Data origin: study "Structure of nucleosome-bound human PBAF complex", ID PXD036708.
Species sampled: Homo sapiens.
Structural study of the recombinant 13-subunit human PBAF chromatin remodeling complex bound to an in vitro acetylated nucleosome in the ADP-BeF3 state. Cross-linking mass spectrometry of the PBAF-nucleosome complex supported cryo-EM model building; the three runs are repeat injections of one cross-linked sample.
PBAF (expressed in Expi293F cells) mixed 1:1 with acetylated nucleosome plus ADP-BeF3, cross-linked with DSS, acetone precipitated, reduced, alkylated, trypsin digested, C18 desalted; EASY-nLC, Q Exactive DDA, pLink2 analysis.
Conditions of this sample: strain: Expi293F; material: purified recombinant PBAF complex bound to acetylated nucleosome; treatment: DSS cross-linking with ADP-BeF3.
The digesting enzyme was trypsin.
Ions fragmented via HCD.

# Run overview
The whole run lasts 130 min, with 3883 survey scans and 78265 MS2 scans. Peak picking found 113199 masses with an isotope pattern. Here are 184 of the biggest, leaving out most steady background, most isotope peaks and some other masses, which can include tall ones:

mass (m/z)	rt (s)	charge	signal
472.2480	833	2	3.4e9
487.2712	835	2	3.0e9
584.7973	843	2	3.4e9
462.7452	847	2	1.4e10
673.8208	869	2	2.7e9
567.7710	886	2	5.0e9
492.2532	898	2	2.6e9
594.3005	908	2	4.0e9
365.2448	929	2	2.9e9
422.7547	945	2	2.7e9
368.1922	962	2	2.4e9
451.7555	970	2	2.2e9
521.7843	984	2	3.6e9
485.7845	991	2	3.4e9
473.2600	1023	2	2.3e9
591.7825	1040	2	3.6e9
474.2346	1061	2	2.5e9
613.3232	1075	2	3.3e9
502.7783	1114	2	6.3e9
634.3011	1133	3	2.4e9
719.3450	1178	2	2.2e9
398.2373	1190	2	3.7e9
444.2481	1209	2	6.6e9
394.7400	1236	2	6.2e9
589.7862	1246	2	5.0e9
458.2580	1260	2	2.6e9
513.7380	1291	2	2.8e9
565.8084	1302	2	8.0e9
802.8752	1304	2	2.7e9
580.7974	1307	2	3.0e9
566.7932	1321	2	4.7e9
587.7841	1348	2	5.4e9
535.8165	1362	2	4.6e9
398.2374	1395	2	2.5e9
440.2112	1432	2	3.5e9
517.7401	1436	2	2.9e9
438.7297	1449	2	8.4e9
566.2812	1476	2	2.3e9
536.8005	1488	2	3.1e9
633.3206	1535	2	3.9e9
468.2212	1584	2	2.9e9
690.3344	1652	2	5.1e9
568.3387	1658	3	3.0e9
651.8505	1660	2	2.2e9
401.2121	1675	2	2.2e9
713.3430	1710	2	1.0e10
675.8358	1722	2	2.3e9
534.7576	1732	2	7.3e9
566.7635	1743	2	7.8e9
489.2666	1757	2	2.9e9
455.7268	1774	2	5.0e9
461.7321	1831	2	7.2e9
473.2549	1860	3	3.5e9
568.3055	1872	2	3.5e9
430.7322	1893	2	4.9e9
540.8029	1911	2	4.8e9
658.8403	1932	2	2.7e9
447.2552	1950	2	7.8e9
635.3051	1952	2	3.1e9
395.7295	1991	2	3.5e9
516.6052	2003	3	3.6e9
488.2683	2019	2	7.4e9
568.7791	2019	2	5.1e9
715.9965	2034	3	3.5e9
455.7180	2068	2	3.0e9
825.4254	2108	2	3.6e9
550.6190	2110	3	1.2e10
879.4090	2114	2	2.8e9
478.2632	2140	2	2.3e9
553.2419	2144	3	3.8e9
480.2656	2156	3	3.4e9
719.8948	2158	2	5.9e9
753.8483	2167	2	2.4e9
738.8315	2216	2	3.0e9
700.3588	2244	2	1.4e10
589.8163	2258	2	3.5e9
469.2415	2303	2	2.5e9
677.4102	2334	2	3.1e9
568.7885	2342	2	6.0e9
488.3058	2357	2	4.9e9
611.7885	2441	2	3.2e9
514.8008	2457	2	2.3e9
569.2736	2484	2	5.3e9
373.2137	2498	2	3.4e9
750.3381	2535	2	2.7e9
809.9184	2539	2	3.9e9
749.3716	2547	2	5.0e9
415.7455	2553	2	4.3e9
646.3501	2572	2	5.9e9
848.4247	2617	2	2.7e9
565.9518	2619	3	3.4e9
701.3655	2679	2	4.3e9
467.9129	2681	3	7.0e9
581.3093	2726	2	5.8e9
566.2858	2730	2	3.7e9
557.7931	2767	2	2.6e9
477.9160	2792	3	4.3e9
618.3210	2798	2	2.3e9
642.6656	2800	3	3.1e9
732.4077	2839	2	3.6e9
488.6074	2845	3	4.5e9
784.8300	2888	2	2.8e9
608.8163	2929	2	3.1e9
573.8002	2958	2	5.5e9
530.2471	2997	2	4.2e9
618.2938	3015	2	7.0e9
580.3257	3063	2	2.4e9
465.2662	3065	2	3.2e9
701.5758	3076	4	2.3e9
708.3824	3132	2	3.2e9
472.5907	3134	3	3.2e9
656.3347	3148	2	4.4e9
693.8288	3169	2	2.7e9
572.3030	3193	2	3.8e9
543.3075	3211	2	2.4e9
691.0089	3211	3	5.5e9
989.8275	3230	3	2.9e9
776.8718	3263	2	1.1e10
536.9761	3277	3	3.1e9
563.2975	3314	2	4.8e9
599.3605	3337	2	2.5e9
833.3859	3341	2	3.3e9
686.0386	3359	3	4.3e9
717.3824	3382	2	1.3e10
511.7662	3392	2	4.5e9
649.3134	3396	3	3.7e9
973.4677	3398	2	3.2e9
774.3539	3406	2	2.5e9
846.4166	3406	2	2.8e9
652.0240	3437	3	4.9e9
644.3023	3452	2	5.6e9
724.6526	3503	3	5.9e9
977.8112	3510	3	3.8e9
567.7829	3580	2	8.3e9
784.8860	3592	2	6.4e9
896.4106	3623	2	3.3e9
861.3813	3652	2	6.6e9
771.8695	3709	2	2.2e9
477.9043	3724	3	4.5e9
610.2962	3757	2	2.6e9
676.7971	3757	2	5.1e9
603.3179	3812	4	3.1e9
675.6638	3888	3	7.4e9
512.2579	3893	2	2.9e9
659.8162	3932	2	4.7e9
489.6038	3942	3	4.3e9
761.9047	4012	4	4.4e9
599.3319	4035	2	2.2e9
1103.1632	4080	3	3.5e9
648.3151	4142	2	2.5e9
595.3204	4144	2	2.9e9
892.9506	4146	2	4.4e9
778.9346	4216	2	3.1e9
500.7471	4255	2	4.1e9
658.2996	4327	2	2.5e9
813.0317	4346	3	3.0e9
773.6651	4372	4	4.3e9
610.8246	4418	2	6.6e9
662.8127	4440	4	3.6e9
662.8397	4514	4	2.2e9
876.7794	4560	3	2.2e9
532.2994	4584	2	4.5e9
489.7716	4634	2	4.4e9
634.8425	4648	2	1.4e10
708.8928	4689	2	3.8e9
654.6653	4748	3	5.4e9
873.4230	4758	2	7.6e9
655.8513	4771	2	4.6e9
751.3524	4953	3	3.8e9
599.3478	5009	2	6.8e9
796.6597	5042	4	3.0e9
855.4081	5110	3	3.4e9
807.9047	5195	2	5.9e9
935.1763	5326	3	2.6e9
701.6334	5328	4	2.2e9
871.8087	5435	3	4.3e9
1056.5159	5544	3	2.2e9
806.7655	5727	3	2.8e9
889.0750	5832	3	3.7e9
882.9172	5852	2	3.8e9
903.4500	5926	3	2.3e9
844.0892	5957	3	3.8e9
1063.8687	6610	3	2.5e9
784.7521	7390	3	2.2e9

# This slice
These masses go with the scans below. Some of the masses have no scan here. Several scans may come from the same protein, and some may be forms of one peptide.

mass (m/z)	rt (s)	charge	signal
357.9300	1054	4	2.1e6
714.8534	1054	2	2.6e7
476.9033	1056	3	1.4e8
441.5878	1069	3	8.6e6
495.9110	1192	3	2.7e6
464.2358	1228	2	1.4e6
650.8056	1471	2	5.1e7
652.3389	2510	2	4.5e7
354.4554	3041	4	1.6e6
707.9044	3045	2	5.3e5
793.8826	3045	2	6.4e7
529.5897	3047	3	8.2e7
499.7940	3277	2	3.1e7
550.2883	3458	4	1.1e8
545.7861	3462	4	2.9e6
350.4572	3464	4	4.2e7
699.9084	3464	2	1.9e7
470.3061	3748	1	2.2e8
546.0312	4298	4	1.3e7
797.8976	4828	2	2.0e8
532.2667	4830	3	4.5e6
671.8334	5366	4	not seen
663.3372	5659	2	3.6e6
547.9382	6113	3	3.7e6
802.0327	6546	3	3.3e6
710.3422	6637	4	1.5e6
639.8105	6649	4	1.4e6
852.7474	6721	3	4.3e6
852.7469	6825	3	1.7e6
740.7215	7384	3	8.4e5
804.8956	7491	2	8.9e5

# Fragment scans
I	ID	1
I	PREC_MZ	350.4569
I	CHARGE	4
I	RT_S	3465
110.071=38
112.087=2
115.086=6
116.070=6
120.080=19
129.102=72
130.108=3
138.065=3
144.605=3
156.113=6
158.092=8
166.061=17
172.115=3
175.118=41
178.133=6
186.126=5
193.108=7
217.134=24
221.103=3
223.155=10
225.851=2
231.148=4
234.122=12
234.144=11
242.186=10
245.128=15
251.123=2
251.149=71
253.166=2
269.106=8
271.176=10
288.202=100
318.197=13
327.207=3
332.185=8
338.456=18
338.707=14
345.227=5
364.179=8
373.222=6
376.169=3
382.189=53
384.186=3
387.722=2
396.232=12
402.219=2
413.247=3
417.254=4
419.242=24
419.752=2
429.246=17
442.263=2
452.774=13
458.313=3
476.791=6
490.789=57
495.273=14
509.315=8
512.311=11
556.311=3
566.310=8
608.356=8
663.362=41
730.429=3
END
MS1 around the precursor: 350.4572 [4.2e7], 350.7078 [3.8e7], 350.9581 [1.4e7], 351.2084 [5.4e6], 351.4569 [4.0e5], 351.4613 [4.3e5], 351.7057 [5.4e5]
Best hit: LHMILKPFMLR
Chance of being right: 99%
Other candidates: none in contention
Fragment annotation: 288.202 -> y2, 251.149 -> b2, 490.789 -> b8++, 382.189 -> b3, 663.362 -> y5, 175.118 -> y1, 110.071 -> H immonium, 419.242 -> y3, 217.134 -> int MI-CO, 120.080 -> F immonium, 429.246 -> y10+++, 245.128 -> int MI, 495.273 -> b4, 452.774 -> y7++, 396.232 -> y6++, 223.155 -> a2, 242.186 -> int LK, 271.176 -> y2-NH3, 158.092 -> y1-NH3, 332.185 -> y5++, 269.106 -> int HM, 509.315 -> y8++, 566.310 -> y4, 608.356 -> b5, 364.179 -> b3-H2O, 373.222 -> int KPF, 417.254 -> b7++, 144.605 -> y2++, 556.311 -> b9++, 376.169 -> int PFM, 112.087 -> R-NH3 immonium, 387.722 -> y6-NH3++, 402.219 -> y3-NH3

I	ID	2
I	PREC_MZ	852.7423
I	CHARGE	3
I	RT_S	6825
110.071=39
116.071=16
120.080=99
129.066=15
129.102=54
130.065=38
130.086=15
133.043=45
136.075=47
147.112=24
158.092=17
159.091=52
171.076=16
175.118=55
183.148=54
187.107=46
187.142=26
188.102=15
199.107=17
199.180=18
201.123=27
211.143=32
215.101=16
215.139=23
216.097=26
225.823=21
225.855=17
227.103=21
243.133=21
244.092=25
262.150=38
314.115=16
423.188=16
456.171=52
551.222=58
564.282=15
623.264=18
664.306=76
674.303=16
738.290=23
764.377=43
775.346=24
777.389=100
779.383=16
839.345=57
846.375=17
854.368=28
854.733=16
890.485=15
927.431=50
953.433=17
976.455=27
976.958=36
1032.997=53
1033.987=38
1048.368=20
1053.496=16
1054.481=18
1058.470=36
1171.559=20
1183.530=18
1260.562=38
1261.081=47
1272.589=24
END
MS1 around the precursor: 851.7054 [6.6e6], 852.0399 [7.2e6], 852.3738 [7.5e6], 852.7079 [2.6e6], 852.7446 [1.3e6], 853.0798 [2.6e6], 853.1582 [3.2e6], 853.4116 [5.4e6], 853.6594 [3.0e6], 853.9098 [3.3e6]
Best hit: DVENELSDKIEILMYC[+57.0215]QLTSR
Chance of being right: 90%
Other candidates: none in contention
Fragment annotation: 175.118 -> y1, 927.431 -> y7, 136.075 -> Y immonium, 187.107 -> a2, 133.043 -> C(cam) immonium, 764.377 -> y6, 262.150 -> y2, 976.958 -> b16++, 1058.470 -> y8, 1272.589 -> b11, 1171.559 -> y9, 158.092 -> y1-NH3, 215.101 -> b2

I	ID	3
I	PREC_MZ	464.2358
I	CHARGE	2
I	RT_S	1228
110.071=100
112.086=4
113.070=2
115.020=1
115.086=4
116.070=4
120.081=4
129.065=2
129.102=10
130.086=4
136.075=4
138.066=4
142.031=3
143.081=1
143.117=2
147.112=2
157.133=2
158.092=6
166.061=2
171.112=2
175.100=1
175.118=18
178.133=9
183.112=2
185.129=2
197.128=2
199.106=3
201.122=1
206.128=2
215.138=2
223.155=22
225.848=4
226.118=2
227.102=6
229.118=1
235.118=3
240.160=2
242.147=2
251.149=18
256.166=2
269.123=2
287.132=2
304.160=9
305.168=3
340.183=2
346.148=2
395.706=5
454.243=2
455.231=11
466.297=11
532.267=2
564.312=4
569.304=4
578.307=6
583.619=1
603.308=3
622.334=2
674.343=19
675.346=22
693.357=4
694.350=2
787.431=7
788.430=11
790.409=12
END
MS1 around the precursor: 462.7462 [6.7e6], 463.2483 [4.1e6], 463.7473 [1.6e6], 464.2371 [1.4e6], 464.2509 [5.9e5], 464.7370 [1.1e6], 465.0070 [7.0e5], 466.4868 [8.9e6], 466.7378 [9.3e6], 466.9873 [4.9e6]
Best hit: HPELFER
Chance of being right: 95%
Other candidates: none in contention
Fragment annotation: 110.071 -> H immonium, 675.346 -> y5-H2O, 175.118 -> y1, 790.409 -> y6, 455.231 -> parent-H2O++, 304.160 -> y2, 158.092 -> y1-NH3, 227.102 -> int PE, 395.706 -> y6++, 693.357 -> y5, 120.081 -> F immonium, 564.312 -> y4, 112.086 -> R-NH3 immonium, 199.106 -> int PE-CO, 235.118 -> b2, 346.148 -> b3-H2O, 340.183 -> int PEL, 287.132 -> y2-NH3

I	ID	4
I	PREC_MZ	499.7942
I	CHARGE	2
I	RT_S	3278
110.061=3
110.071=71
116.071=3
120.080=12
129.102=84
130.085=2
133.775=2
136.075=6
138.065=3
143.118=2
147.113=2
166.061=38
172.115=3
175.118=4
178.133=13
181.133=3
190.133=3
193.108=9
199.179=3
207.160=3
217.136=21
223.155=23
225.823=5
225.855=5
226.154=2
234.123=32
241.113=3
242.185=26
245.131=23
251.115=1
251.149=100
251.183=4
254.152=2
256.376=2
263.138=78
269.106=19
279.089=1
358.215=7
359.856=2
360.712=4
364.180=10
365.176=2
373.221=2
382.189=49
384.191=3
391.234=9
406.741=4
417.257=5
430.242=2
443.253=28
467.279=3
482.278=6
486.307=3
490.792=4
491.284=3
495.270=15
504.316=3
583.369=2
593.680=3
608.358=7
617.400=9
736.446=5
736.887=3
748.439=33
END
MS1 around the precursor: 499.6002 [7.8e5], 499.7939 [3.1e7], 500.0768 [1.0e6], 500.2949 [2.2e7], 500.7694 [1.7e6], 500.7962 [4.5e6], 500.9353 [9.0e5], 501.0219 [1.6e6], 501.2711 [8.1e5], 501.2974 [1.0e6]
Against scan 1, this peptide measures about 400.22 Da lighter. Shared peaks include that scan's b2, b3, b4, b5 and b7++. Shifted by that mass: scan 1's y5 to 263.138 (y2 here).
Best hit: LHMILKPF
Chance of being right: 99%
Other candidates: none in contention
Fragment annotation: 251.149 -> b2, 263.138 -> y2, 110.071 -> H immonium, 382.189 -> b3, 748.439 -> y6, 443.253 -> y7++, 242.185 -> int LK, 245.131 -> int MI, 223.155 -> a2, 217.136 -> int MI-CO, 269.106 -> int HM, 495.270 -> b4, 120.080 -> F immonium, 364.180 -> b3-H2O, 617.400 -> y5, 391.234 -> y3, 358.215 -> int MIL, 608.358 -> b5, 417.257 -> b7++, 736.446 -> b6, 490.792 -> parent-H2O++, 504.316 -> y4, 467.279 -> a4, 486.307 -> y4-H2O, 241.113 -> int HM-CO, 491.284 -> parent-NH3++, 373.221 -> y3-H2O, 226.154 -> int KP

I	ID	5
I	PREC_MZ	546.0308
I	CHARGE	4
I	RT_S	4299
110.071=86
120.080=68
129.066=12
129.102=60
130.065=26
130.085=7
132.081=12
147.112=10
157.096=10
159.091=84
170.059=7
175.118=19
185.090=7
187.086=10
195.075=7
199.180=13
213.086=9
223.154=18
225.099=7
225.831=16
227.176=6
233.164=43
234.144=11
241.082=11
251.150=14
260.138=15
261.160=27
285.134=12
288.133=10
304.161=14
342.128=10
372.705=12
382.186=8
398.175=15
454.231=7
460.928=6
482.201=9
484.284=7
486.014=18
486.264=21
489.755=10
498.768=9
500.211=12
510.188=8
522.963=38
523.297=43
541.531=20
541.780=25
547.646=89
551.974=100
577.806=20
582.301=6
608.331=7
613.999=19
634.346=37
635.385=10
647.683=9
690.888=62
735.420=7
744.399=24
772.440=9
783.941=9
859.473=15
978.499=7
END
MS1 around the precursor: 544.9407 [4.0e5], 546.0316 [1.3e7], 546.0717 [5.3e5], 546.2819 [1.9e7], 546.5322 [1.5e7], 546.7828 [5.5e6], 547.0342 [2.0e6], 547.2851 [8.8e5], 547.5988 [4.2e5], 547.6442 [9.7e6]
Best hit: [-17.0265]-QETWSPFHISLKPYHISK
Chance of being right: 99%
Other candidates: none in contention
Fragment annotation: 551.974 -> y14+++, 110.071 -> H immonium, 159.091 -> W immonium, 120.080 -> F immonium, 129.102 -> y1-H2O, 523.297 -> y13+++ 13C, 522.963 -> y13+++, 541.780 -> parent-NH3++++, 744.399 -> y6, 486.264 -> y16++++ 13C, 541.531 -> parent-H2O++++, 613.999 -> y15+++, 486.014 -> y16++++, 223.154 -> int HI-CO, 260.138 -> int TW-CO, 251.150 -> int HI, 372.705 -> y6++, 285.134 -> int FH, 241.082 -> b2, 234.144 -> y2, 147.112 -> y1, 157.096 -> int SP-CO, 288.133 -> int TW, 342.128 -> b3, 647.683 -> y16+++, 783.941 -> y13++, 213.086 -> a2, 382.186 -> int PFH, 484.284 -> y4, 185.090 -> int SP, 130.085 -> y1-NH3, 735.420 -> y12++, 582.301 -> int PFHIS

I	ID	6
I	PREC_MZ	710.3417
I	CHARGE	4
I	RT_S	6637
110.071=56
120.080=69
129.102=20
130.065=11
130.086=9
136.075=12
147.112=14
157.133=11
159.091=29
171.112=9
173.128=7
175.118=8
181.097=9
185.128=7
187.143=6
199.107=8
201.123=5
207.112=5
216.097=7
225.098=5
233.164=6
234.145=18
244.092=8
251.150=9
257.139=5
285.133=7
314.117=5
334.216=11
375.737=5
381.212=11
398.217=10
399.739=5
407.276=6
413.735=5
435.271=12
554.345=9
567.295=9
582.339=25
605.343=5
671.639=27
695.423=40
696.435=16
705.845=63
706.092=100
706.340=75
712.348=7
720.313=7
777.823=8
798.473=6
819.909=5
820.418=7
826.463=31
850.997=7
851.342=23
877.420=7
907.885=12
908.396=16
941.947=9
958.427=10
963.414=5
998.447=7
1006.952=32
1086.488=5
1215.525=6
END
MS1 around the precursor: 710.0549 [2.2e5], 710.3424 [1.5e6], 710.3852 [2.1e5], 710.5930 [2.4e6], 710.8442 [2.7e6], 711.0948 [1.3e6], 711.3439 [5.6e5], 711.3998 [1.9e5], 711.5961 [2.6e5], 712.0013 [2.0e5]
Best hit: ALLHFIMPTLFDSHEEFNEWFSK
Chance of being right: 99%
Other candidates: none in contention
Fragment annotation: 706.092 -> parent-NH3++++, 706.340 -> parent-NH3++++ 13C, 120.080 -> F immonium, 705.845 -> parent-H2O++++, 110.071 -> H immonium, 695.423 -> b6, 1006.952 -> y16++, 826.463 -> b7, 159.091 -> W immonium, 671.639 -> y16+++, 582.339 -> b5, 129.102 -> y1-H2O, 234.145 -> y2, 147.112 -> y1, 435.271 -> b4, 157.133 -> a2, 381.212 -> y3, 398.217 -> int LHF, 958.427 -> y15++, 171.112 -> int PT-CO, 554.345 -> a5, 181.097 -> int PT-H2O, 251.150 -> int LH, 567.295 -> y4, 130.086 -> y1-NH3, 199.107 -> int PT, 777.823 -> y12++, 244.092 -> int NE, 998.447 -> y16-NH3++, 720.313 -> y11++, 185.128 -> b2, 216.097 -> int NE-CO, 285.133 -> int HF, 1215.525 -> y9, 798.473 -> a7, 407.276 -> a4, 225.098 -> int SH, 1086.488 -> y8, 257.139 -> int HF-CO, 413.735 -> b7++

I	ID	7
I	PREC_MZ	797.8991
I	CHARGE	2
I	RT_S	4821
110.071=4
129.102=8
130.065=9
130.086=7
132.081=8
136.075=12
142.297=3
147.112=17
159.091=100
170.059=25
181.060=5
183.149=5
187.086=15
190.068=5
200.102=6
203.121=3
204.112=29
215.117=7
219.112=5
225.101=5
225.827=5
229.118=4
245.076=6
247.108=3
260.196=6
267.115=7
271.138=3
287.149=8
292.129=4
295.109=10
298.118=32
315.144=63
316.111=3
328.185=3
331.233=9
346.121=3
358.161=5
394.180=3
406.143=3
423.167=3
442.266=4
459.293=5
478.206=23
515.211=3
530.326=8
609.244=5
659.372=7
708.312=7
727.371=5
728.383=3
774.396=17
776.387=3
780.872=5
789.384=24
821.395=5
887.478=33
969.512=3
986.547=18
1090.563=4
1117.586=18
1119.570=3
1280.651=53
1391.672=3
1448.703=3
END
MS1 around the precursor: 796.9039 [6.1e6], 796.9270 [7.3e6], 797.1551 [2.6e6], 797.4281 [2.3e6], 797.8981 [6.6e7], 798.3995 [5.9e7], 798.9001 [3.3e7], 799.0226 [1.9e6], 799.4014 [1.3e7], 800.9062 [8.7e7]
Best hit: WQYMVLDEAQALK
Chance of being right: 99%
Other candidates: none in contention
Fragment annotation: 159.091 -> W immonium, 315.144 -> b2, 1280.651 -> y11, 887.478 -> y8, 298.118 -> b2-NH3, 789.384 -> parent-NH3++, 478.206 -> b3, 1117.586 -> y10, 986.547 -> y9, 147.112 -> y1, 774.396 -> y7, 136.075 -> Y immonium, 295.109 -> int YM, 331.233 -> y3, 129.102 -> y1-H2O, 530.326 -> y5, 287.149 -> a2, 708.312 -> b5, 659.372 -> y6, 130.086 -> y1-NH3, 267.115 -> int YM-CO, 260.196 -> y2, 200.102 -> int AQ, 245.076 -> int DE, 459.293 -> y4, 609.244 -> b4, 358.161 -> int LDE, 821.395 -> b6, 229.118 -> int LD, 442.266 -> y4-NH3, 292.129 -> int QY, 394.180 -> int YMV, 316.111 -> int DEA, 271.138 -> int AQA, 328.185 -> int VLD, 1391.672 -> y12-NH3, 423.167 -> int QYM

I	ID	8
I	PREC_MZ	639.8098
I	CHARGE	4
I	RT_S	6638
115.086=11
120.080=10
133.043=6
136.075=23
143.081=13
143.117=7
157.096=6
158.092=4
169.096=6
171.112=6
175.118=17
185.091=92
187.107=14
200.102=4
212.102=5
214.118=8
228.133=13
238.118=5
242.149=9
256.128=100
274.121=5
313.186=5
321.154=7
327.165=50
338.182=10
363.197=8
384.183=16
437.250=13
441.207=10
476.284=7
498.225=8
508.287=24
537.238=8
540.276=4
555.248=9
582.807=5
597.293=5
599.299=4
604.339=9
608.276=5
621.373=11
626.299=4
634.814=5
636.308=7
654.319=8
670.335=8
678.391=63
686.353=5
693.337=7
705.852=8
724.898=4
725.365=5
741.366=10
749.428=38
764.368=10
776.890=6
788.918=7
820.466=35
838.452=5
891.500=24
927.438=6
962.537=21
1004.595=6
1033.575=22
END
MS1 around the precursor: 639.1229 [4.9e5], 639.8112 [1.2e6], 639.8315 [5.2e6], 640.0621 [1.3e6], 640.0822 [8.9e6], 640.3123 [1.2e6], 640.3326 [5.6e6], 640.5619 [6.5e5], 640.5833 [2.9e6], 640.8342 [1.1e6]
Same neutral mass as scan 2, at another charge, but 3 min earlier. Recurring here: that scan's y1, y6 and y7.
Best hit: DVENELSDKIEILMYC[+57.0215]QLTSR
Chance of being right: 90%
Other candidates: none in contention
Fragment annotation: 136.075 -> Y immonium, 175.118 -> y1, 187.107 -> a2, 764.368 -> y6, 741.366 -> b13-NH3++, 604.339 -> y5, 363.197 -> y3, 476.284 -> y4, 693.337 -> b12++, 927.438 -> y7, 133.043 -> C(cam) immonium, 158.092 -> y1-NH3

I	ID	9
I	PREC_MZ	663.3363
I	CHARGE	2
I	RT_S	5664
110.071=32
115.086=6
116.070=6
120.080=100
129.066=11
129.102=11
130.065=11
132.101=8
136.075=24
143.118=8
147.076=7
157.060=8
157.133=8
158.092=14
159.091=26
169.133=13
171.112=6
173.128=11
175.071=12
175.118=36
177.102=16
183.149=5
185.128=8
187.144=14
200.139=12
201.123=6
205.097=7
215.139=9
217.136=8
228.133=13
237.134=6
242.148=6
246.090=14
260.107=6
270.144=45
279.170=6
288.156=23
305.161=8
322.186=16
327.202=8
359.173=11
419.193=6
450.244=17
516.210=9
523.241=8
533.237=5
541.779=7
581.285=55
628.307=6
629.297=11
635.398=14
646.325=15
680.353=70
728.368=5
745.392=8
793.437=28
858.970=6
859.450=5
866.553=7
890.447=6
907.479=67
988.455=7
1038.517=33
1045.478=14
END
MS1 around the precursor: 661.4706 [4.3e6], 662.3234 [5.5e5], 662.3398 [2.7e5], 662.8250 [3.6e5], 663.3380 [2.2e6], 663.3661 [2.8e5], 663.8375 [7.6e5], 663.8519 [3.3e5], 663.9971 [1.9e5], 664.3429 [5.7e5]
Best hit: SSLMNLVMQFR
Chance of being right: 99%
Other candidates: none in contention
Fragment annotation: 120.080 -> F immonium, 680.353 -> y5, 907.479 -> y7, 581.285 -> y4, 270.144 -> b3-H2O, 175.118 -> y1, 1038.517 -> y8, 793.437 -> y6, 288.156 -> b3, 450.244 -> y3, 322.186 -> y2, 646.325 -> b6, 158.092 -> y1-NH3, 246.090 -> int MN, 228.133 -> int NL, 175.071 -> b2, 200.139 -> int NL-CO, 173.128 -> int SL-CO, 359.173 -> int LMN, 629.297 -> b6-NH3, 516.210 -> b5-NH3, 157.060 -> b2-H2O, 305.161 -> y2-NH3, 327.202 -> int NLV, 745.392 -> b7, 147.076 -> a2, 201.123 -> int SL, 260.107 -> int MQ, 890.447 -> y7-NH3, 419.193 -> b4, 628.307 -> b6-H2O, 728.368 -> b7-NH3, 533.237 -> b5

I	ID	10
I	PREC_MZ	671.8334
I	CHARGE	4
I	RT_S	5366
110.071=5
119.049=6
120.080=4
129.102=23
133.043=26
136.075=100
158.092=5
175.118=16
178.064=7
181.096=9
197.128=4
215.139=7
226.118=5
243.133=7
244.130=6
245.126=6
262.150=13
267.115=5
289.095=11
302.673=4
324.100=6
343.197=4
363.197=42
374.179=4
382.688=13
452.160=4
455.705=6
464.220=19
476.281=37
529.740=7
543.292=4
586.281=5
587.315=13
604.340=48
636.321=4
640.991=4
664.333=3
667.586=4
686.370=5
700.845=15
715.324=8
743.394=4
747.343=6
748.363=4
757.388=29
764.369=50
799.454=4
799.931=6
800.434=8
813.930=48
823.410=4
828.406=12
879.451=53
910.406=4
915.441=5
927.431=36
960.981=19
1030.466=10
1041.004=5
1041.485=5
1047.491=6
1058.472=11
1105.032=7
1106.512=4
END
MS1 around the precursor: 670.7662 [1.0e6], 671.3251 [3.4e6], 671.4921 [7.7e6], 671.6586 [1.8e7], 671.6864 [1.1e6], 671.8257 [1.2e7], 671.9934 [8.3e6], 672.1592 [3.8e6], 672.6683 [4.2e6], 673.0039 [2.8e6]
Compared with scan 8, this peptide measures about 128.09 Da heavier. Shared peaks include scan 8's y1, y3, y4, y5, y6 and y7. Moved by the same mass, divided by the ion's charge: scan 8's b12++ to 757.388 (b13++ here).
Best hit: KDVENELSDKIEILMYC[+57.0215]QLTSR
Chance of being right: 99%
Other candidates: none in contention
Fragment annotation: 136.075 -> Y immonium, 879.451 -> b15++, 764.369 -> y6, 813.930 -> b14++, 604.340 -> y5, 363.197 -> y3, 476.281 -> y4, 927.431 -> y7, 757.388 -> b13++, 133.043 -> C(cam) immonium, 960.981 -> b16++, 464.220 -> y7++, 175.118 -> y1, 700.845 -> b12++, 262.150 -> y2, 382.688 -> y6++, 587.315 -> y5-NH3, 828.406 -> b7, 1058.472 -> y8, 289.095 -> int C[+57.0215]Q, 1030.466 -> b9, 715.324 -> b6, 243.133 -> int EL, 215.139 -> int LT, 529.740 -> y8++, 1105.032 -> b18++, 747.343 -> y6-NH3, 244.130 -> b2, 245.126 -> y2-NH3, 455.705 -> y7-NH3++, 324.100 -> int YC[+57.0215], 158.092 -> y1-NH3, 915.441 -> b8, 226.118 -> b2-H2O, 586.281 -> b5, 1041.004 -> b17++, 910.406 -> y7-NH3, 374.179 -> y6-NH3++, 636.321 -> b11++, 640.991 -> b16+++, 452.160 -> int YC[+57.0215]Q, 343.197 -> b3, 302.673 -> y5++, 197.128 -> int LT-H2O

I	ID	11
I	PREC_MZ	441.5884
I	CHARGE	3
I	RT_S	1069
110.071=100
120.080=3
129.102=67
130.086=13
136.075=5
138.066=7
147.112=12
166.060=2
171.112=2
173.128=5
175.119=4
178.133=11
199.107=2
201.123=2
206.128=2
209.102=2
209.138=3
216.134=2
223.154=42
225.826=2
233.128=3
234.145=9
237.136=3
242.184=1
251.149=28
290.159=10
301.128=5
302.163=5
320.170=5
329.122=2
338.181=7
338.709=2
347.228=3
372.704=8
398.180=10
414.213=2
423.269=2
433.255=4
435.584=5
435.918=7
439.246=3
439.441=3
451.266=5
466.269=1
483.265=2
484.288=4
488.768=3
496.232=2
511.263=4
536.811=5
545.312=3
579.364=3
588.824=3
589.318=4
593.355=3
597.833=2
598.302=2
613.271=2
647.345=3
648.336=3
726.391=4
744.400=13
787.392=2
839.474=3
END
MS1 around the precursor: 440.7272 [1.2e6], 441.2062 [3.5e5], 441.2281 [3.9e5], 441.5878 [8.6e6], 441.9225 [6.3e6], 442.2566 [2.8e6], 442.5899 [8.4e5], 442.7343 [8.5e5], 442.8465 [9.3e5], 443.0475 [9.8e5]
Relative to scan 5, the neutral mass is about 858.35 Da lighter. The peaks in common include that scan's y1, y2, y4, y6 and y6++.
Best hit: HISLKPYHISK
Chance of being right: 99%
Other candidates: none in contention
Fragment annotation: 110.071 -> H immonium, 129.102 -> y1-H2O, 223.154 -> a2, 251.149 -> b2, 130.086 -> y1-NH3, 744.400 -> y6, 147.112 -> y1, 398.180 -> int PYH, 234.145 -> y2, 372.704 -> y6++, 435.918 -> parent-NH3+++, 338.181 -> b3, 536.811 -> y9++, 136.075 -> Y immonium, 435.584 -> parent-H2O+++, 173.128 -> int IS-CO, 301.128 -> int YH, 451.266 -> b4, 320.170 -> b3-H2O, 433.255 -> b4-H2O, 726.391 -> y6-H2O, 484.288 -> y4, 511.263 -> int PYHI, 488.768 -> b8++, 588.824 -> b10++, 647.345 -> y5, 347.228 -> y3, 593.355 -> y10++, 579.364 -> b5, 839.474 -> b7, 545.312 -> b9++, 201.123 -> int IS, 216.134 -> y2-H2O, 414.213 -> int YHI, 423.269 -> a4, 338.709 -> b6++, 242.184 -> int LK, 466.269 -> y4-H2O

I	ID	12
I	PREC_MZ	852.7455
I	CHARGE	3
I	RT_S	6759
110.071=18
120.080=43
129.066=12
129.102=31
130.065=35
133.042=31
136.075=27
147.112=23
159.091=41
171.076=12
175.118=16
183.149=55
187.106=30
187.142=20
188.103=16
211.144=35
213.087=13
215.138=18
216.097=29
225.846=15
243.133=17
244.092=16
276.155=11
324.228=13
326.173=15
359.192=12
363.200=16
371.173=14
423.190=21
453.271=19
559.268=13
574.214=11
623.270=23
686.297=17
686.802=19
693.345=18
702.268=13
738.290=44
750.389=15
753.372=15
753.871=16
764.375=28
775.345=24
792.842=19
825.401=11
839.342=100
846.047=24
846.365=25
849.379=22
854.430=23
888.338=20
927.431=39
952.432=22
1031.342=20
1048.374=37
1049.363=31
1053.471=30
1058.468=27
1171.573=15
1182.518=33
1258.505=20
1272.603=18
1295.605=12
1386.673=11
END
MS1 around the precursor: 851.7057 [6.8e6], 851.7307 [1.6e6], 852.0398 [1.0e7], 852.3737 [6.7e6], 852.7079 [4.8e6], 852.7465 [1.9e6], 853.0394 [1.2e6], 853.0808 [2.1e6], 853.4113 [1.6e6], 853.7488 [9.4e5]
The same neutral mass as scan 8, at another charge, but 2 min later. Shared peaks include that scan's b12++, y1, y3, y6 and y7.
Best hit: DVENELSDKIEILMYC[+57.0215]QLTSR
Chance of being right: 90%
Other candidates: none in contention
Fragment annotation: 927.431 -> y7, 133.042 -> C(cam) immonium, 187.106 -> a2, 764.375 -> y6, 1058.468 -> y8, 136.075 -> Y immonium, 1272.603 -> b11, 693.345 -> b12++, 363.200 -> y3, 175.118 -> y1, 1171.573 -> y9
Further peaks fit a co-eluting peptide: NTGDADQWC[+57.0215]PLLETLTDAEM[+15.9949]EK/3 at m/z 851.70, with 147.112 -> y1, 216.097 -> b2, 276.155 -> y2, 423.190 -> y3, 574.214 -> b6, 623.270 -> y5, 702.268 -> b7, 839.342 -> y7, 952.432 -> y8, 1182.518 -> y10, 1295.605 -> y11

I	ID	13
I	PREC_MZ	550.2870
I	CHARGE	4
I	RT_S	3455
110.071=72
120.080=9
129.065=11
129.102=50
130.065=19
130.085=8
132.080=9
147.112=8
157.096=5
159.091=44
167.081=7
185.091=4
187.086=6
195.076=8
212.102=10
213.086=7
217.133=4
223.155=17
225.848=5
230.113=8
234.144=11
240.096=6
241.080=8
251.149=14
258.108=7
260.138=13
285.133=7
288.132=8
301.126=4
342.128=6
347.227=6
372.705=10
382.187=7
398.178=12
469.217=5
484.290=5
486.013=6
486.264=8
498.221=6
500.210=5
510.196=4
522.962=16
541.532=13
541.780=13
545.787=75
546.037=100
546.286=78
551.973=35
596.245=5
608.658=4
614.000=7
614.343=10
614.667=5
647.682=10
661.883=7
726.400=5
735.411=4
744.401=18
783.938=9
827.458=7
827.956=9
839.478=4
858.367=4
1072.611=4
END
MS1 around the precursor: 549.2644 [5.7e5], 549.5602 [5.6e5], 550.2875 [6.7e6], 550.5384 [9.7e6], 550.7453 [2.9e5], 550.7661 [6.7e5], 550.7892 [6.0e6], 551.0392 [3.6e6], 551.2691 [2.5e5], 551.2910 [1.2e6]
Relative to scan 5, the neutral mass is about 17.02 Da heavier. Shared peaks include that scan's y6++, y12++, y13++, y13+++, y14+++, y15+++, y16+++ and y16++++. Moved by the same mass: scan 5's b2 to 258.108.
Best hit: QETWSPFHISLKPYHISK
Chance of being right: 99%
Other candidates: none in contention
Fragment annotation: 546.037 -> parent-NH3++++, 546.286 -> parent-NH3++++ 13C, 545.787 -> parent-H2O++++, 110.071 -> H immonium, 129.102 -> y1-H2O, 159.091 -> W immonium, 551.973 -> y14+++, 744.401 -> y6, 223.155 -> int HI-CO, 522.962 -> y13+++, 251.149 -> int HI, 260.138 -> int TW-CO, 234.144 -> y2, 647.682 -> y16+++, 372.705 -> y6++, 827.956 -> y14++ 13C, 120.080 -> F immonium, 783.938 -> y13++, 486.264 -> y16++++ 13C, 130.085 -> y1-NH3, 147.112 -> y1, 288.132 -> int TW, 241.080 -> b2-NH3, 230.113 -> a2, 827.458 -> y14++, 382.187 -> int PFH, 614.000 -> y15+++, 661.883 -> y11++, 258.108 -> b2, 285.133 -> int FH, 167.081 -> int SP-H2O, 486.013 -> y16++++, 240.096 -> b2-H2O, 498.221 -> b8-H2O++, 342.128 -> b3-NH3, 347.227 -> y3, 157.096 -> int SP-CO, 484.290 -> y4, 469.217 -> int SPFH, 1072.611 -> y9, 858.367 -> b7-H2O, 301.126 -> int YH, 735.411 -> y12++, 185.091 -> int SP

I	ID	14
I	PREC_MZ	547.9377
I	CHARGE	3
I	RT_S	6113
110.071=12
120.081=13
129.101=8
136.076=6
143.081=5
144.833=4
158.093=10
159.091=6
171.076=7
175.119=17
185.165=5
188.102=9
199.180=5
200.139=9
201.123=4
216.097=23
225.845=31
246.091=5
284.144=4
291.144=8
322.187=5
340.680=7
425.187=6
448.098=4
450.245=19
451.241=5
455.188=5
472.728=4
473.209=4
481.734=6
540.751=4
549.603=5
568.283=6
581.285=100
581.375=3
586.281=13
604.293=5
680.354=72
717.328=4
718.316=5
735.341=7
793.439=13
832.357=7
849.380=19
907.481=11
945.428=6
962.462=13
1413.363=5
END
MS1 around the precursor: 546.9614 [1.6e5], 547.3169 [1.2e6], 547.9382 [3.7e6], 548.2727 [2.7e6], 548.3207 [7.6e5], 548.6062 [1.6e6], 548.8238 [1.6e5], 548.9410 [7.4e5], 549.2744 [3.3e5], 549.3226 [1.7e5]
Against scan 9, the neutral mass is about 316.13 Da heavier. Recurring here: scan 9's y1, y2, y3, y4, y5, y6 and y7. Shifted by that mass: scan 9's b3 to 604.293 (b6 here), b5 to 849.380 (b8 here), b6 to 962.462 (b9 here).
Best hit: NTTSSLMNLVMQFR
Chance of being right: 99%
Other candidates: none in contention
Fragment annotation: 581.285 -> y4, 680.354 -> y5, 216.097 -> b2, 450.245 -> y3, 849.380 -> b8, 175.119 -> y1, 586.281 -> b6-H2O, 120.081 -> F immonium, 962.462 -> b9, 793.439 -> y6, 907.481 -> y7, 158.093 -> y1-NH3, 188.102 -> a2, 291.144 -> y4++, 832.357 -> b8-NH3, 340.680 -> y5++, 945.428 -> b9-NH3, 246.091 -> int MN, 604.293 -> b6, 322.187 -> y2, 717.328 -> b7-H2O, 201.123 -> int SL

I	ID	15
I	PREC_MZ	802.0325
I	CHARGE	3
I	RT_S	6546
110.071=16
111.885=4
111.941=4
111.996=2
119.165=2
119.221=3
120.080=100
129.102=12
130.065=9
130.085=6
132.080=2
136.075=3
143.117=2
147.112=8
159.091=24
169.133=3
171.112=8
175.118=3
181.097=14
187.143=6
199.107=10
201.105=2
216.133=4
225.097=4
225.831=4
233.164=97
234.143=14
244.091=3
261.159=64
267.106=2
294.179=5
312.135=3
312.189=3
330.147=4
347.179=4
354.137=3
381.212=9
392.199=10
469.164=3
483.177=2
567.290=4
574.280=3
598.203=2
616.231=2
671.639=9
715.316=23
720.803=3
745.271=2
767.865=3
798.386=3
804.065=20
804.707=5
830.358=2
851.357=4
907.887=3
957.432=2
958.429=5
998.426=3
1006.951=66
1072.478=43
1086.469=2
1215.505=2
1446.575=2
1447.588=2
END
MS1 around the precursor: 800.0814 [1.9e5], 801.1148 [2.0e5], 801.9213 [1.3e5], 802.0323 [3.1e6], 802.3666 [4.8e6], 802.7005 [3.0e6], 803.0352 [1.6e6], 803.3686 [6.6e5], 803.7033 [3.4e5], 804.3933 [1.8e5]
Against scan 6, this peptide measures about 434.26 Da lighter. The peaks in common include scan 6's y1, y2, y3, y4, y8, y15++, y16++ and y16+++. Shifted by that mass: scan 6's b6 to 261.159 (b2 here), b7 to 392.199 (b3 here).
Best hit: FIMPTLFDSHEEFNEWFSK
Chance of being right: 99%
Other candidates: none in contention
Fragment annotation: 120.080 -> F immonium, 233.164 -> a2, 1006.951 -> y16++, 261.159 -> b2, 1072.478 -> y17++, 159.091 -> W immonium, 715.316 -> b12-H2O++, 110.071 -> H immonium, 181.097 -> int PT-H2O, 234.143 -> y2, 129.102 -> y1-H2O, 392.199 -> b3, 199.107 -> int PT, 671.639 -> y16+++, 381.212 -> y3, 171.112 -> int PT-CO, 147.112 -> y1, 130.085 -> y1-NH3, 294.179 -> int PTL-H2O, 958.429 -> y15++, 330.147 -> int MPT, 225.097 -> int SH, 851.357 -> y13++, 216.133 -> y2-H2O, 567.290 -> y4, 312.189 -> int PTL, 907.887 -> y14++, 469.164 -> int DSHE, 354.137 -> int SHE, 998.426 -> y16-NH3++, 312.135 -> int MPT-H2O, 244.091 -> int NE, 957.432 -> y7, 267.106 -> int HE, 1086.469 -> y8

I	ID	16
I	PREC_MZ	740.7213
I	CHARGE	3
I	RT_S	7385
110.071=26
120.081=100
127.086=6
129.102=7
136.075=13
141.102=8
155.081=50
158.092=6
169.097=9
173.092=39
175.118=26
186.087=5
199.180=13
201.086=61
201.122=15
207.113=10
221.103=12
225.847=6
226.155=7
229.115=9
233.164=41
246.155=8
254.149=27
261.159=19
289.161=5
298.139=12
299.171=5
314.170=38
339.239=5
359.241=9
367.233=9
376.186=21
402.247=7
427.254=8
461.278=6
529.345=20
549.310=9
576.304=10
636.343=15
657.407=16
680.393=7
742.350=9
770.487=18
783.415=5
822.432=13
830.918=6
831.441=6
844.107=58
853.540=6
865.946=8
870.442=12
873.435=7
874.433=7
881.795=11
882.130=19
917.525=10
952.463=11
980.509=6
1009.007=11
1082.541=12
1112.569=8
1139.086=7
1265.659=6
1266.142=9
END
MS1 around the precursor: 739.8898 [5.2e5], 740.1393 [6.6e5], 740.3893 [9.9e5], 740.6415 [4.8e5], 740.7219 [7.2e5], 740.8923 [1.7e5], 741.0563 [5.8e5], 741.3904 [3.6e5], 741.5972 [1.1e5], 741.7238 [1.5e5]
Best hit: FIDISPAEMANLM[+15.9949]LQGLLAR isolated at M+1
Chance of being right: 98%
Other candidates: none in contention
Fragment annotation: 120.081 -> F immonium, 233.164 -> a2, 175.118 -> y1, 376.186 -> b3, 529.345 -> y5, 261.159 -> b2, 770.487 -> y7, 657.407 -> y6, 822.432 -> y15++, 298.139 -> int PAE, 917.525 -> y8, 576.304 -> b5, 359.241 -> y3, 246.155 -> y2, 865.946 -> y16++, 874.433 -> b8 13C, 873.435 -> b8, 158.092 -> y1-NH3, 299.171 -> int ANL

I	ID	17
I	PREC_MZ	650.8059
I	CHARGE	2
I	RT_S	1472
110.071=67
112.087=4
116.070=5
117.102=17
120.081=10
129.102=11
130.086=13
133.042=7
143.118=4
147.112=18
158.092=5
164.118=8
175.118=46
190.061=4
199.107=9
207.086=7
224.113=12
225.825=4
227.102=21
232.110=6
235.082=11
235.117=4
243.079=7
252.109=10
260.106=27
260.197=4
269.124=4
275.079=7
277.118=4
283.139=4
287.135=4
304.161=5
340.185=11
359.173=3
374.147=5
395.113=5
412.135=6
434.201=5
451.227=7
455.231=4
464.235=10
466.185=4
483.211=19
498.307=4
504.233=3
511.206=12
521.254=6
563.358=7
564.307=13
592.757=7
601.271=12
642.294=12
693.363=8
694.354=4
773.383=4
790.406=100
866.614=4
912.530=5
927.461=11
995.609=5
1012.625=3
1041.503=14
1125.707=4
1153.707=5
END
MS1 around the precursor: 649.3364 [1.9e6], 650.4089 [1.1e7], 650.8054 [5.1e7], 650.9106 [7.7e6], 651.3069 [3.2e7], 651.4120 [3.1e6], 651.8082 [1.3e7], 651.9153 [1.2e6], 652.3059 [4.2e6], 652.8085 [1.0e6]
Against scan 3, the neutral mass is about 373.14 Da heavier. Shared peaks include that scan's y1, y2, y4 and y6.
Best hit: VC[+57.0215]NHPELFER
Chance of being right: 99%
Other candidates: none in contention
Fragment annotation: 790.406 -> y6, 110.071 -> H immonium, 175.118 -> y1, 260.106 -> b2, 227.102 -> int PE, 483.211 -> a4, 1041.503 -> y8, 564.307 -> y4, 511.206 -> b4, 642.294 -> parent-NH3++, 601.271 -> y9++, 224.113 -> int NH-CO, 340.185 -> int PEL, 927.461 -> y7, 252.109 -> int NH, 464.235 -> y7++, 120.081 -> F immonium, 199.107 -> int PE-CO, 592.757 -> y9-NH3++, 275.079 -> int C[+57.0215]N, 451.227 -> y3, 133.042 -> C(cam) immonium, 412.135 -> int C[+57.0215]NH, 232.110 -> a2, 521.254 -> y8++, 374.147 -> b3, 158.092 -> y1-NH3, 434.201 -> y3-NH3, 304.161 -> y2, 773.383 -> y6-NH3, 455.231 -> y7-H2O++, 112.087 -> R-NH3 immonium, 235.117 -> int HP, 287.135 -> y2-NH3, 277.118 -> int FE

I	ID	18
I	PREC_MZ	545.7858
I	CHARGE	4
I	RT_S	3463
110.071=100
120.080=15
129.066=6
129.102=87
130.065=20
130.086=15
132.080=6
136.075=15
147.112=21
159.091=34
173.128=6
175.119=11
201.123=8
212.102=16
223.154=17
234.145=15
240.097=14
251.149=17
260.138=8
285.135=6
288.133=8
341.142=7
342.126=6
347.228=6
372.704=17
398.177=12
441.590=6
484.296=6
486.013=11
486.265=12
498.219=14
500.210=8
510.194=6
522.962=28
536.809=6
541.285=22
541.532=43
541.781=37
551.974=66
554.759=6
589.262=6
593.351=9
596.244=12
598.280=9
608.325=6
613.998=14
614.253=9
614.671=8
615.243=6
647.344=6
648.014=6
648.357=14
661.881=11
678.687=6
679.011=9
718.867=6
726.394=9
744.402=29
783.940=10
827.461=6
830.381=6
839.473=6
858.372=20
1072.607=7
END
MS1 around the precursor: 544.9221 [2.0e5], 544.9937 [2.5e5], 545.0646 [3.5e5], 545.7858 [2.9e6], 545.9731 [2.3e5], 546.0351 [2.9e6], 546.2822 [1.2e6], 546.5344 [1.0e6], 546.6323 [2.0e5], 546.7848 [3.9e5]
Compared with scan 13, the neutral mass is about 18.00 Da lighter. The peaks in common include that scan's y6++, y9, y11++, y13++, y13+++, y14++, y14+++ and y15+++.
Best hit: QET[-18.0106]WSPFHISLKPYHISK
Chance of being right: 50%
Other candidates: QE[-18.0106]TWSPFHISLKPYHISK 25%; QETWS[-18.0106]PFHISLKPYHISK 5%
Fragment annotation (top candidate): 110.071 -> H immonium, 129.102 -> y1-H2O, 551.974 -> y14+++, 541.532 -> parent-NH3++++, 541.781 -> parent-NH3++++ 13C, 159.091 -> W immonium, 744.402 -> y6, 522.962 -> y13+++, 541.285 -> parent-H2O++++, 147.112 -> y1, 858.372 -> b7, 223.154 -> int HI-CO, 251.149 -> int HI, 372.704 -> y6++, 120.080 -> F immonium, 234.145 -> y2, 136.075 -> Y immonium, 130.086 -> y1-NH3, 498.219 -> b8++, 240.097 -> b2-H2O, 613.998 -> y15+++, 596.244 -> b5-H2O, 661.881 -> y11++, 783.940 -> y13++, 614.253 -> b5, 598.280 -> b10++, 726.394 -> y6-H2O, 593.351 -> y10++, 201.123 -> int IS, 341.142 -> b3, 1072.607 -> y9, 536.809 -> y9++, 441.590 -> y11+++, 678.687 -> b17+++, 647.344 -> y5, 554.759 -> b9++, 173.128 -> int IS-CO, 827.461 -> y14++, 718.867 -> b12++, 347.228 -> y3, 510.194 -> b4-NH3, 285.135 -> int FH, 830.381 -> a7

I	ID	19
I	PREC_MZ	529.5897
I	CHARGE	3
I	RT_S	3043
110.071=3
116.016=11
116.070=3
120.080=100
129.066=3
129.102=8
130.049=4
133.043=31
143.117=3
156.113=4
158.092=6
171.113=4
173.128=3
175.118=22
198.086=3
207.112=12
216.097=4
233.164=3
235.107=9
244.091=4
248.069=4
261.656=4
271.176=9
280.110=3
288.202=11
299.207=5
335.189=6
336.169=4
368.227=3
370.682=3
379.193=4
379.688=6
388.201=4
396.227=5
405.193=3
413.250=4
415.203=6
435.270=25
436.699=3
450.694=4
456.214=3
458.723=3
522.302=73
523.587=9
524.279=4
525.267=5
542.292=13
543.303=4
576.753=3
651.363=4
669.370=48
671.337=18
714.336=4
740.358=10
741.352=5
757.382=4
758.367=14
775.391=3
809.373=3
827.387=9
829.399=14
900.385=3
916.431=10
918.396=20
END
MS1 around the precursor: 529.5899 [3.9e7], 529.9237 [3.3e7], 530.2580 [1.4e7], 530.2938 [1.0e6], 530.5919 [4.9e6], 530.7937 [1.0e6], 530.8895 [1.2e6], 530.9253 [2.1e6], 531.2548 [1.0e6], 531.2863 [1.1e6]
Best hit: KGINEESC[+57.0215]FSFLR
Chance of being right: 99%
Other candidates: none in contention
Fragment annotation: 120.080 -> F immonium, 522.302 -> y4, 669.370 -> y5, 133.043 -> C(cam) immonium, 435.270 -> y3, 175.118 -> y1, 918.396 -> b8, 671.337 -> b6, 758.367 -> b7, 829.399 -> y6, 542.292 -> b5, 207.112 -> int FS-CO, 288.202 -> y2, 740.358 -> b7-H2O, 916.431 -> y7, 271.176 -> y2-NH3, 523.587 -> parent-H2O+++, 235.107 -> int FS, 158.092 -> y1-NH3, 379.688 -> b7++, 415.203 -> y6++, 335.189 -> y5++, 299.207 -> b3, 396.227 -> b4-NH3, 525.267 -> b5-NH3, 244.091 -> int NE, 450.694 -> b8-H2O++, 261.656 -> y4++, 248.069 -> int SC[+57.0215], 336.169 -> b6++, 413.250 -> b4, 171.113 -> int GI, 524.279 -> b5-H2O, 216.097 -> int NE-CO, 651.363 -> y5-H2O, 900.385 -> b8-H2O, 143.117 -> int GI-CO, 458.723 -> y7++, 370.682 -> b7-H2O++, 576.753 -> b10++

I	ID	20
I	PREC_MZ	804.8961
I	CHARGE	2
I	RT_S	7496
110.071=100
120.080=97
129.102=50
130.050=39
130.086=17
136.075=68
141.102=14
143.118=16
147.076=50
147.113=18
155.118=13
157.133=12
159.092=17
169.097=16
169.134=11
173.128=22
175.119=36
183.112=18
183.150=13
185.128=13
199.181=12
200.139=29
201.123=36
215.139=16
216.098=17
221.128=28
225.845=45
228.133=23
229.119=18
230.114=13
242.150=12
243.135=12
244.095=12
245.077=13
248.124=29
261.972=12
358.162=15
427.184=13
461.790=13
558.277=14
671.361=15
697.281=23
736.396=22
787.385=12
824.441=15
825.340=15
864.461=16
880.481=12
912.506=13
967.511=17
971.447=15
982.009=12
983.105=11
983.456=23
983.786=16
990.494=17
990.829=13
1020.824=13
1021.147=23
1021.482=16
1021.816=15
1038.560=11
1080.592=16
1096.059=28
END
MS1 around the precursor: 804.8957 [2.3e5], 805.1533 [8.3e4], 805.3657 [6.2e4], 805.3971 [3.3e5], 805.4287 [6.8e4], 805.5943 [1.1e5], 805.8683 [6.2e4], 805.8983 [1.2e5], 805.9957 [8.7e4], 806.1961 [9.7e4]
Best hit: ISIEDLLQSSMGSTQ
Chance of being right: 90%
Other candidates: none in contention
Fragment annotation: 147.076 -> y1, 130.050 -> y1-NH3, 201.123 -> b2, 248.124 -> y2, 697.281 -> y7, 173.128 -> a2, 183.112 -> b2-H2O, 825.340 -> y8, 358.162 -> int IED, 671.361 -> b6, 558.277 -> b5, 912.506 -> b8, 230.114 -> y2-H2O

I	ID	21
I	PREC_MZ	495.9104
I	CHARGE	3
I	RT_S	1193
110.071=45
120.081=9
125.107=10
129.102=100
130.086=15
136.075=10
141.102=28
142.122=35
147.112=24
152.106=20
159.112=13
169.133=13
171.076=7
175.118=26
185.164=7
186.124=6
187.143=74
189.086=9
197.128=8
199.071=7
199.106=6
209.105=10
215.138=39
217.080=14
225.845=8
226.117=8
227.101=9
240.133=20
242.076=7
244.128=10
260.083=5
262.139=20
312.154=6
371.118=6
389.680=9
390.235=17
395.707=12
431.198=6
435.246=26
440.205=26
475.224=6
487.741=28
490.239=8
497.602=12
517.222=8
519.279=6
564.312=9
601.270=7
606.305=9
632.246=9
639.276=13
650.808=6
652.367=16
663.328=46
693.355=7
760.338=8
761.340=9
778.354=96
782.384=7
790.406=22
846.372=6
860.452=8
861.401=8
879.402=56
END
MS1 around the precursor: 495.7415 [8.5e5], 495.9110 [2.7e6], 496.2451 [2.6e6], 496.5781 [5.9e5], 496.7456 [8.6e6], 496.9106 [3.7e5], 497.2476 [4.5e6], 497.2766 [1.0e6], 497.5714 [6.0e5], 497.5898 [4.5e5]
Best hit: K[+57.0215]VC[+57.0215]NHPELFER
Chance of being right: 30%
Other candidates: none in contention
Fragment annotation: 110.071 -> H immonium, 175.118 -> y1, 790.406 -> y6, 395.707 -> y6++, 120.081 -> F immonium, 564.312 -> y4, 490.239 -> parent-NH3+++, 226.117 -> y3++, 693.355 -> y5, 601.270 -> y9++, 650.808 -> y10++

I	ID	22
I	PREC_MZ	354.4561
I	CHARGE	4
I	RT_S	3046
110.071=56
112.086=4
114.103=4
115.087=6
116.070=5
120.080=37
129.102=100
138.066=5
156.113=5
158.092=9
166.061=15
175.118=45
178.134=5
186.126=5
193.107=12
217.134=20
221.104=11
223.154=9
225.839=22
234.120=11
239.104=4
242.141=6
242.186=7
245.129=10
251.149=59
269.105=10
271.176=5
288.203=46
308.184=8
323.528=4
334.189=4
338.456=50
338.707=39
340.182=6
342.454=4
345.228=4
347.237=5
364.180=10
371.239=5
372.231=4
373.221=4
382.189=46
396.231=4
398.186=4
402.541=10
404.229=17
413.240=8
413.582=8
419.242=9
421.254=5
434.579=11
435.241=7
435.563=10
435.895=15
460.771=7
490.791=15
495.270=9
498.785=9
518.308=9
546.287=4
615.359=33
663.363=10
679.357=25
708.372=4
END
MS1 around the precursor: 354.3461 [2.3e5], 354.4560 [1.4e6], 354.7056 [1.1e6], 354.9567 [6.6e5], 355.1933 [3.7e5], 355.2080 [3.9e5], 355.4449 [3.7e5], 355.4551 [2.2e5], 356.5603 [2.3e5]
Compared with scan 1, this peptide measures about 16.00 Da heavier. Shared peaks include that scan's b2, b3, b4, b8++, y1 and y2. Moved by the same mass, divided by the ion's charge: scan 1's y3 to 435.241, y5 to 679.357, y5++ to 340.182, y6++ to 404.229, y7++ to 460.771.
Best hit: LHMILKPFM[+15.9949]LR
Chance of being right: 99%
Other candidates: none in contention
Fragment annotation: 251.149 -> b2, 110.071 -> H immonium, 338.456 -> parent-CH4SO++++, 288.203 -> y2, 382.189 -> b3, 175.118 -> y1, 338.707 -> parent-CH4SO++++ 13C, 120.080 -> F immonium, 615.359 -> y5-CH4SO, 679.357 -> y5, 404.229 -> y6++, 490.791 -> b8++, 434.579 -> y10+++, 245.129 -> int MI, 269.105 -> int HM, 364.180 -> b3-H2O, 518.308 -> y4-CH4SO, 158.092 -> y1-NH3, 223.154 -> a2, 495.270 -> b4, 308.184 -> y5-CH4SO++, 242.186 -> int LK, 460.771 -> y7++, 435.241 -> y3, 340.182 -> y5++, 271.176 -> y2-NH3, 371.239 -> y3-CH4SO, 373.221 -> int KPF, 112.086 -> R-NH3 immonium, 372.231 -> y6-CH4SO++

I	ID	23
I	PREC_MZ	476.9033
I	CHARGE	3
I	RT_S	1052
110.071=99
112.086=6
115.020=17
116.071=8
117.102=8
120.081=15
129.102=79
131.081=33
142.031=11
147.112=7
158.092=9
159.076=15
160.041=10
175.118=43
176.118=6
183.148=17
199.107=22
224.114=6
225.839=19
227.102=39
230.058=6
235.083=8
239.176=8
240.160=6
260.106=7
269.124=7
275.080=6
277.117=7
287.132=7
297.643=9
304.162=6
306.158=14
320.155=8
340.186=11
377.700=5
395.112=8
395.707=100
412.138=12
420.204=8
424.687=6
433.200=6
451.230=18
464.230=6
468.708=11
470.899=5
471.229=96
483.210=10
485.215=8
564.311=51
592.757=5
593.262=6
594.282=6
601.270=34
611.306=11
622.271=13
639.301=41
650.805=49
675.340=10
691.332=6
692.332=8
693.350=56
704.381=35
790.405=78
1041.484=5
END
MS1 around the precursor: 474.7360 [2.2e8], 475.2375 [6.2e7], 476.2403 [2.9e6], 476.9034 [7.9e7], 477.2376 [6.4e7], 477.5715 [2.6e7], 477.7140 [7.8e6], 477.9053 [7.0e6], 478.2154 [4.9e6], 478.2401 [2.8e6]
Relative to scan 17, this peptide measures about 128.09 Da heavier. The peaks in common include that scan's y1, y2, y3, y4, y6, y7++ and y9++. Moved by the same mass: scan 17's b4 to 639.301 (b5 here).
Best hit: KVC[+57.0215]NHPELFER
Chance of being right: 99%
Other candidates: none in contention
Fragment annotation: 395.707 -> y6++, 110.071 -> H immonium, 471.229 -> parent-NH3+++, 790.405 -> y6, 693.350 -> y5, 564.311 -> y4, 650.805 -> y10++, 175.118 -> y1, 639.301 -> b5, 227.102 -> int PE, 601.270 -> y9++, 199.107 -> int PE-CO, 451.230 -> y3, 120.081 -> F immonium, 622.271 -> b5-NH3, 412.138 -> int C[+57.0215]NH, 611.306 -> a5, 340.186 -> int PEL, 675.340 -> y5-H2O, 158.092 -> y1-NH3, 485.215 -> b4-NH3, 320.155 -> b5++, 287.132 -> y2-NH3, 277.117 -> int FE, 260.106 -> int VC[+57.0215], 464.230 -> y7++, 433.200 -> b7++, 275.080 -> int C[+57.0215]N, 112.086 -> R-NH3 immonium, 424.687 -> b7-NH3++, 593.262 -> y9-NH3++ 13C, 304.162 -> y2, 592.757 -> y9-NH3++, 470.899 -> parent-H2O+++

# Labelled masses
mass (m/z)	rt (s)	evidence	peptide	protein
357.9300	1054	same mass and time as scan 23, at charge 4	KVC[+57.0215]NHPELFER	INO80
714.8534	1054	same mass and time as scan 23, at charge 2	KVC[+57.0215]NHPELFER	INO80
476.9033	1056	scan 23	KVC[+57.0215]NHPELFER	INO80
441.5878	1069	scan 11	HISLKPYHISK	INO80
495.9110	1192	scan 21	K[+57.0215]VC[+57.0215]NHPELFER (only a guess)	INO80, if the peptide is right
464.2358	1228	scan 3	HPELFER	INO80
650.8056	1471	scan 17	VC[+57.0215]NHPELFER	INO80
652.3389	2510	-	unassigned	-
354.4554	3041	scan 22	LHMILKPFM[+15.9949]LR	INO80
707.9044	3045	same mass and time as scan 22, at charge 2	LHMILKPFM[+15.9949]LR	INO80
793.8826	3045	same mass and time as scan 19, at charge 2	KGINEESC[+57.0215]FSFLR	INO80
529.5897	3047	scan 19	KGINEESC[+57.0215]FSFLR	INO80
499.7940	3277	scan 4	LHMILKPF	INO80
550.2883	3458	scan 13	QETWSPFHISLKPYHISK	INO80
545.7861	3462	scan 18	QET[-18.0106]WSPFHISLKPYHISK (site uncertain)	INO80
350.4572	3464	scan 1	LHMILKPFMLR	INO80
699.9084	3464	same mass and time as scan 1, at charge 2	LHMILKPFMLR	INO80
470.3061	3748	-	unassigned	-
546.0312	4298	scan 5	[-17.0265]-QETWSPFHISLKPYHISK	INO80
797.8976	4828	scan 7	WQYMVLDEAQALK	INO80
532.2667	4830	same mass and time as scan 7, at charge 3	WQYMVLDEAQALK	INO80
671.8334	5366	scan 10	KDVENELSDKIEILMYC[+57.0215]QLTSR	INO80
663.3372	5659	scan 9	SSLMNLVMQFR	INO80
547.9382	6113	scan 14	NTTSSLMNLVMQFR	INO80
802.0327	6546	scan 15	FIMPTLFDSHEEFNEWFSK	INO80
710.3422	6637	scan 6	ALLHFIMPTLFDSHEEFNEWFSK	INO80
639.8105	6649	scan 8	DVENELSDKIEILMYC[+57.0215]QLTSR	INO80
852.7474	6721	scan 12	DVENELSDKIEILMYC[+57.0215]QLTSR	INO80
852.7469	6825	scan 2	DVENELSDKIEILMYC[+57.0215]QLTSR	INO80
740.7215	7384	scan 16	FIDISPAEMANLM[+15.9949]LQGLLAR isolated at M+1	INO80
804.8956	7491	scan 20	ISIEDLLQSSMGSTQ	INO80

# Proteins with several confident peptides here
- Scans 1, 2, 3, 4, 5, 6, 7, 8, 9, 10, 11, 12, 13, 14, 15, 16, 17, 18, 19, 20, 22 and 23: 17 peptides of Chromatin-remodeling ATPase INO80 (INO80, Q9ULG1). These scans cover residues 646-658, 693-715, 735-745, 749-770, 782-796, 800-842 and 880-912 of its 1556 residues. Scan 21 may belong here too.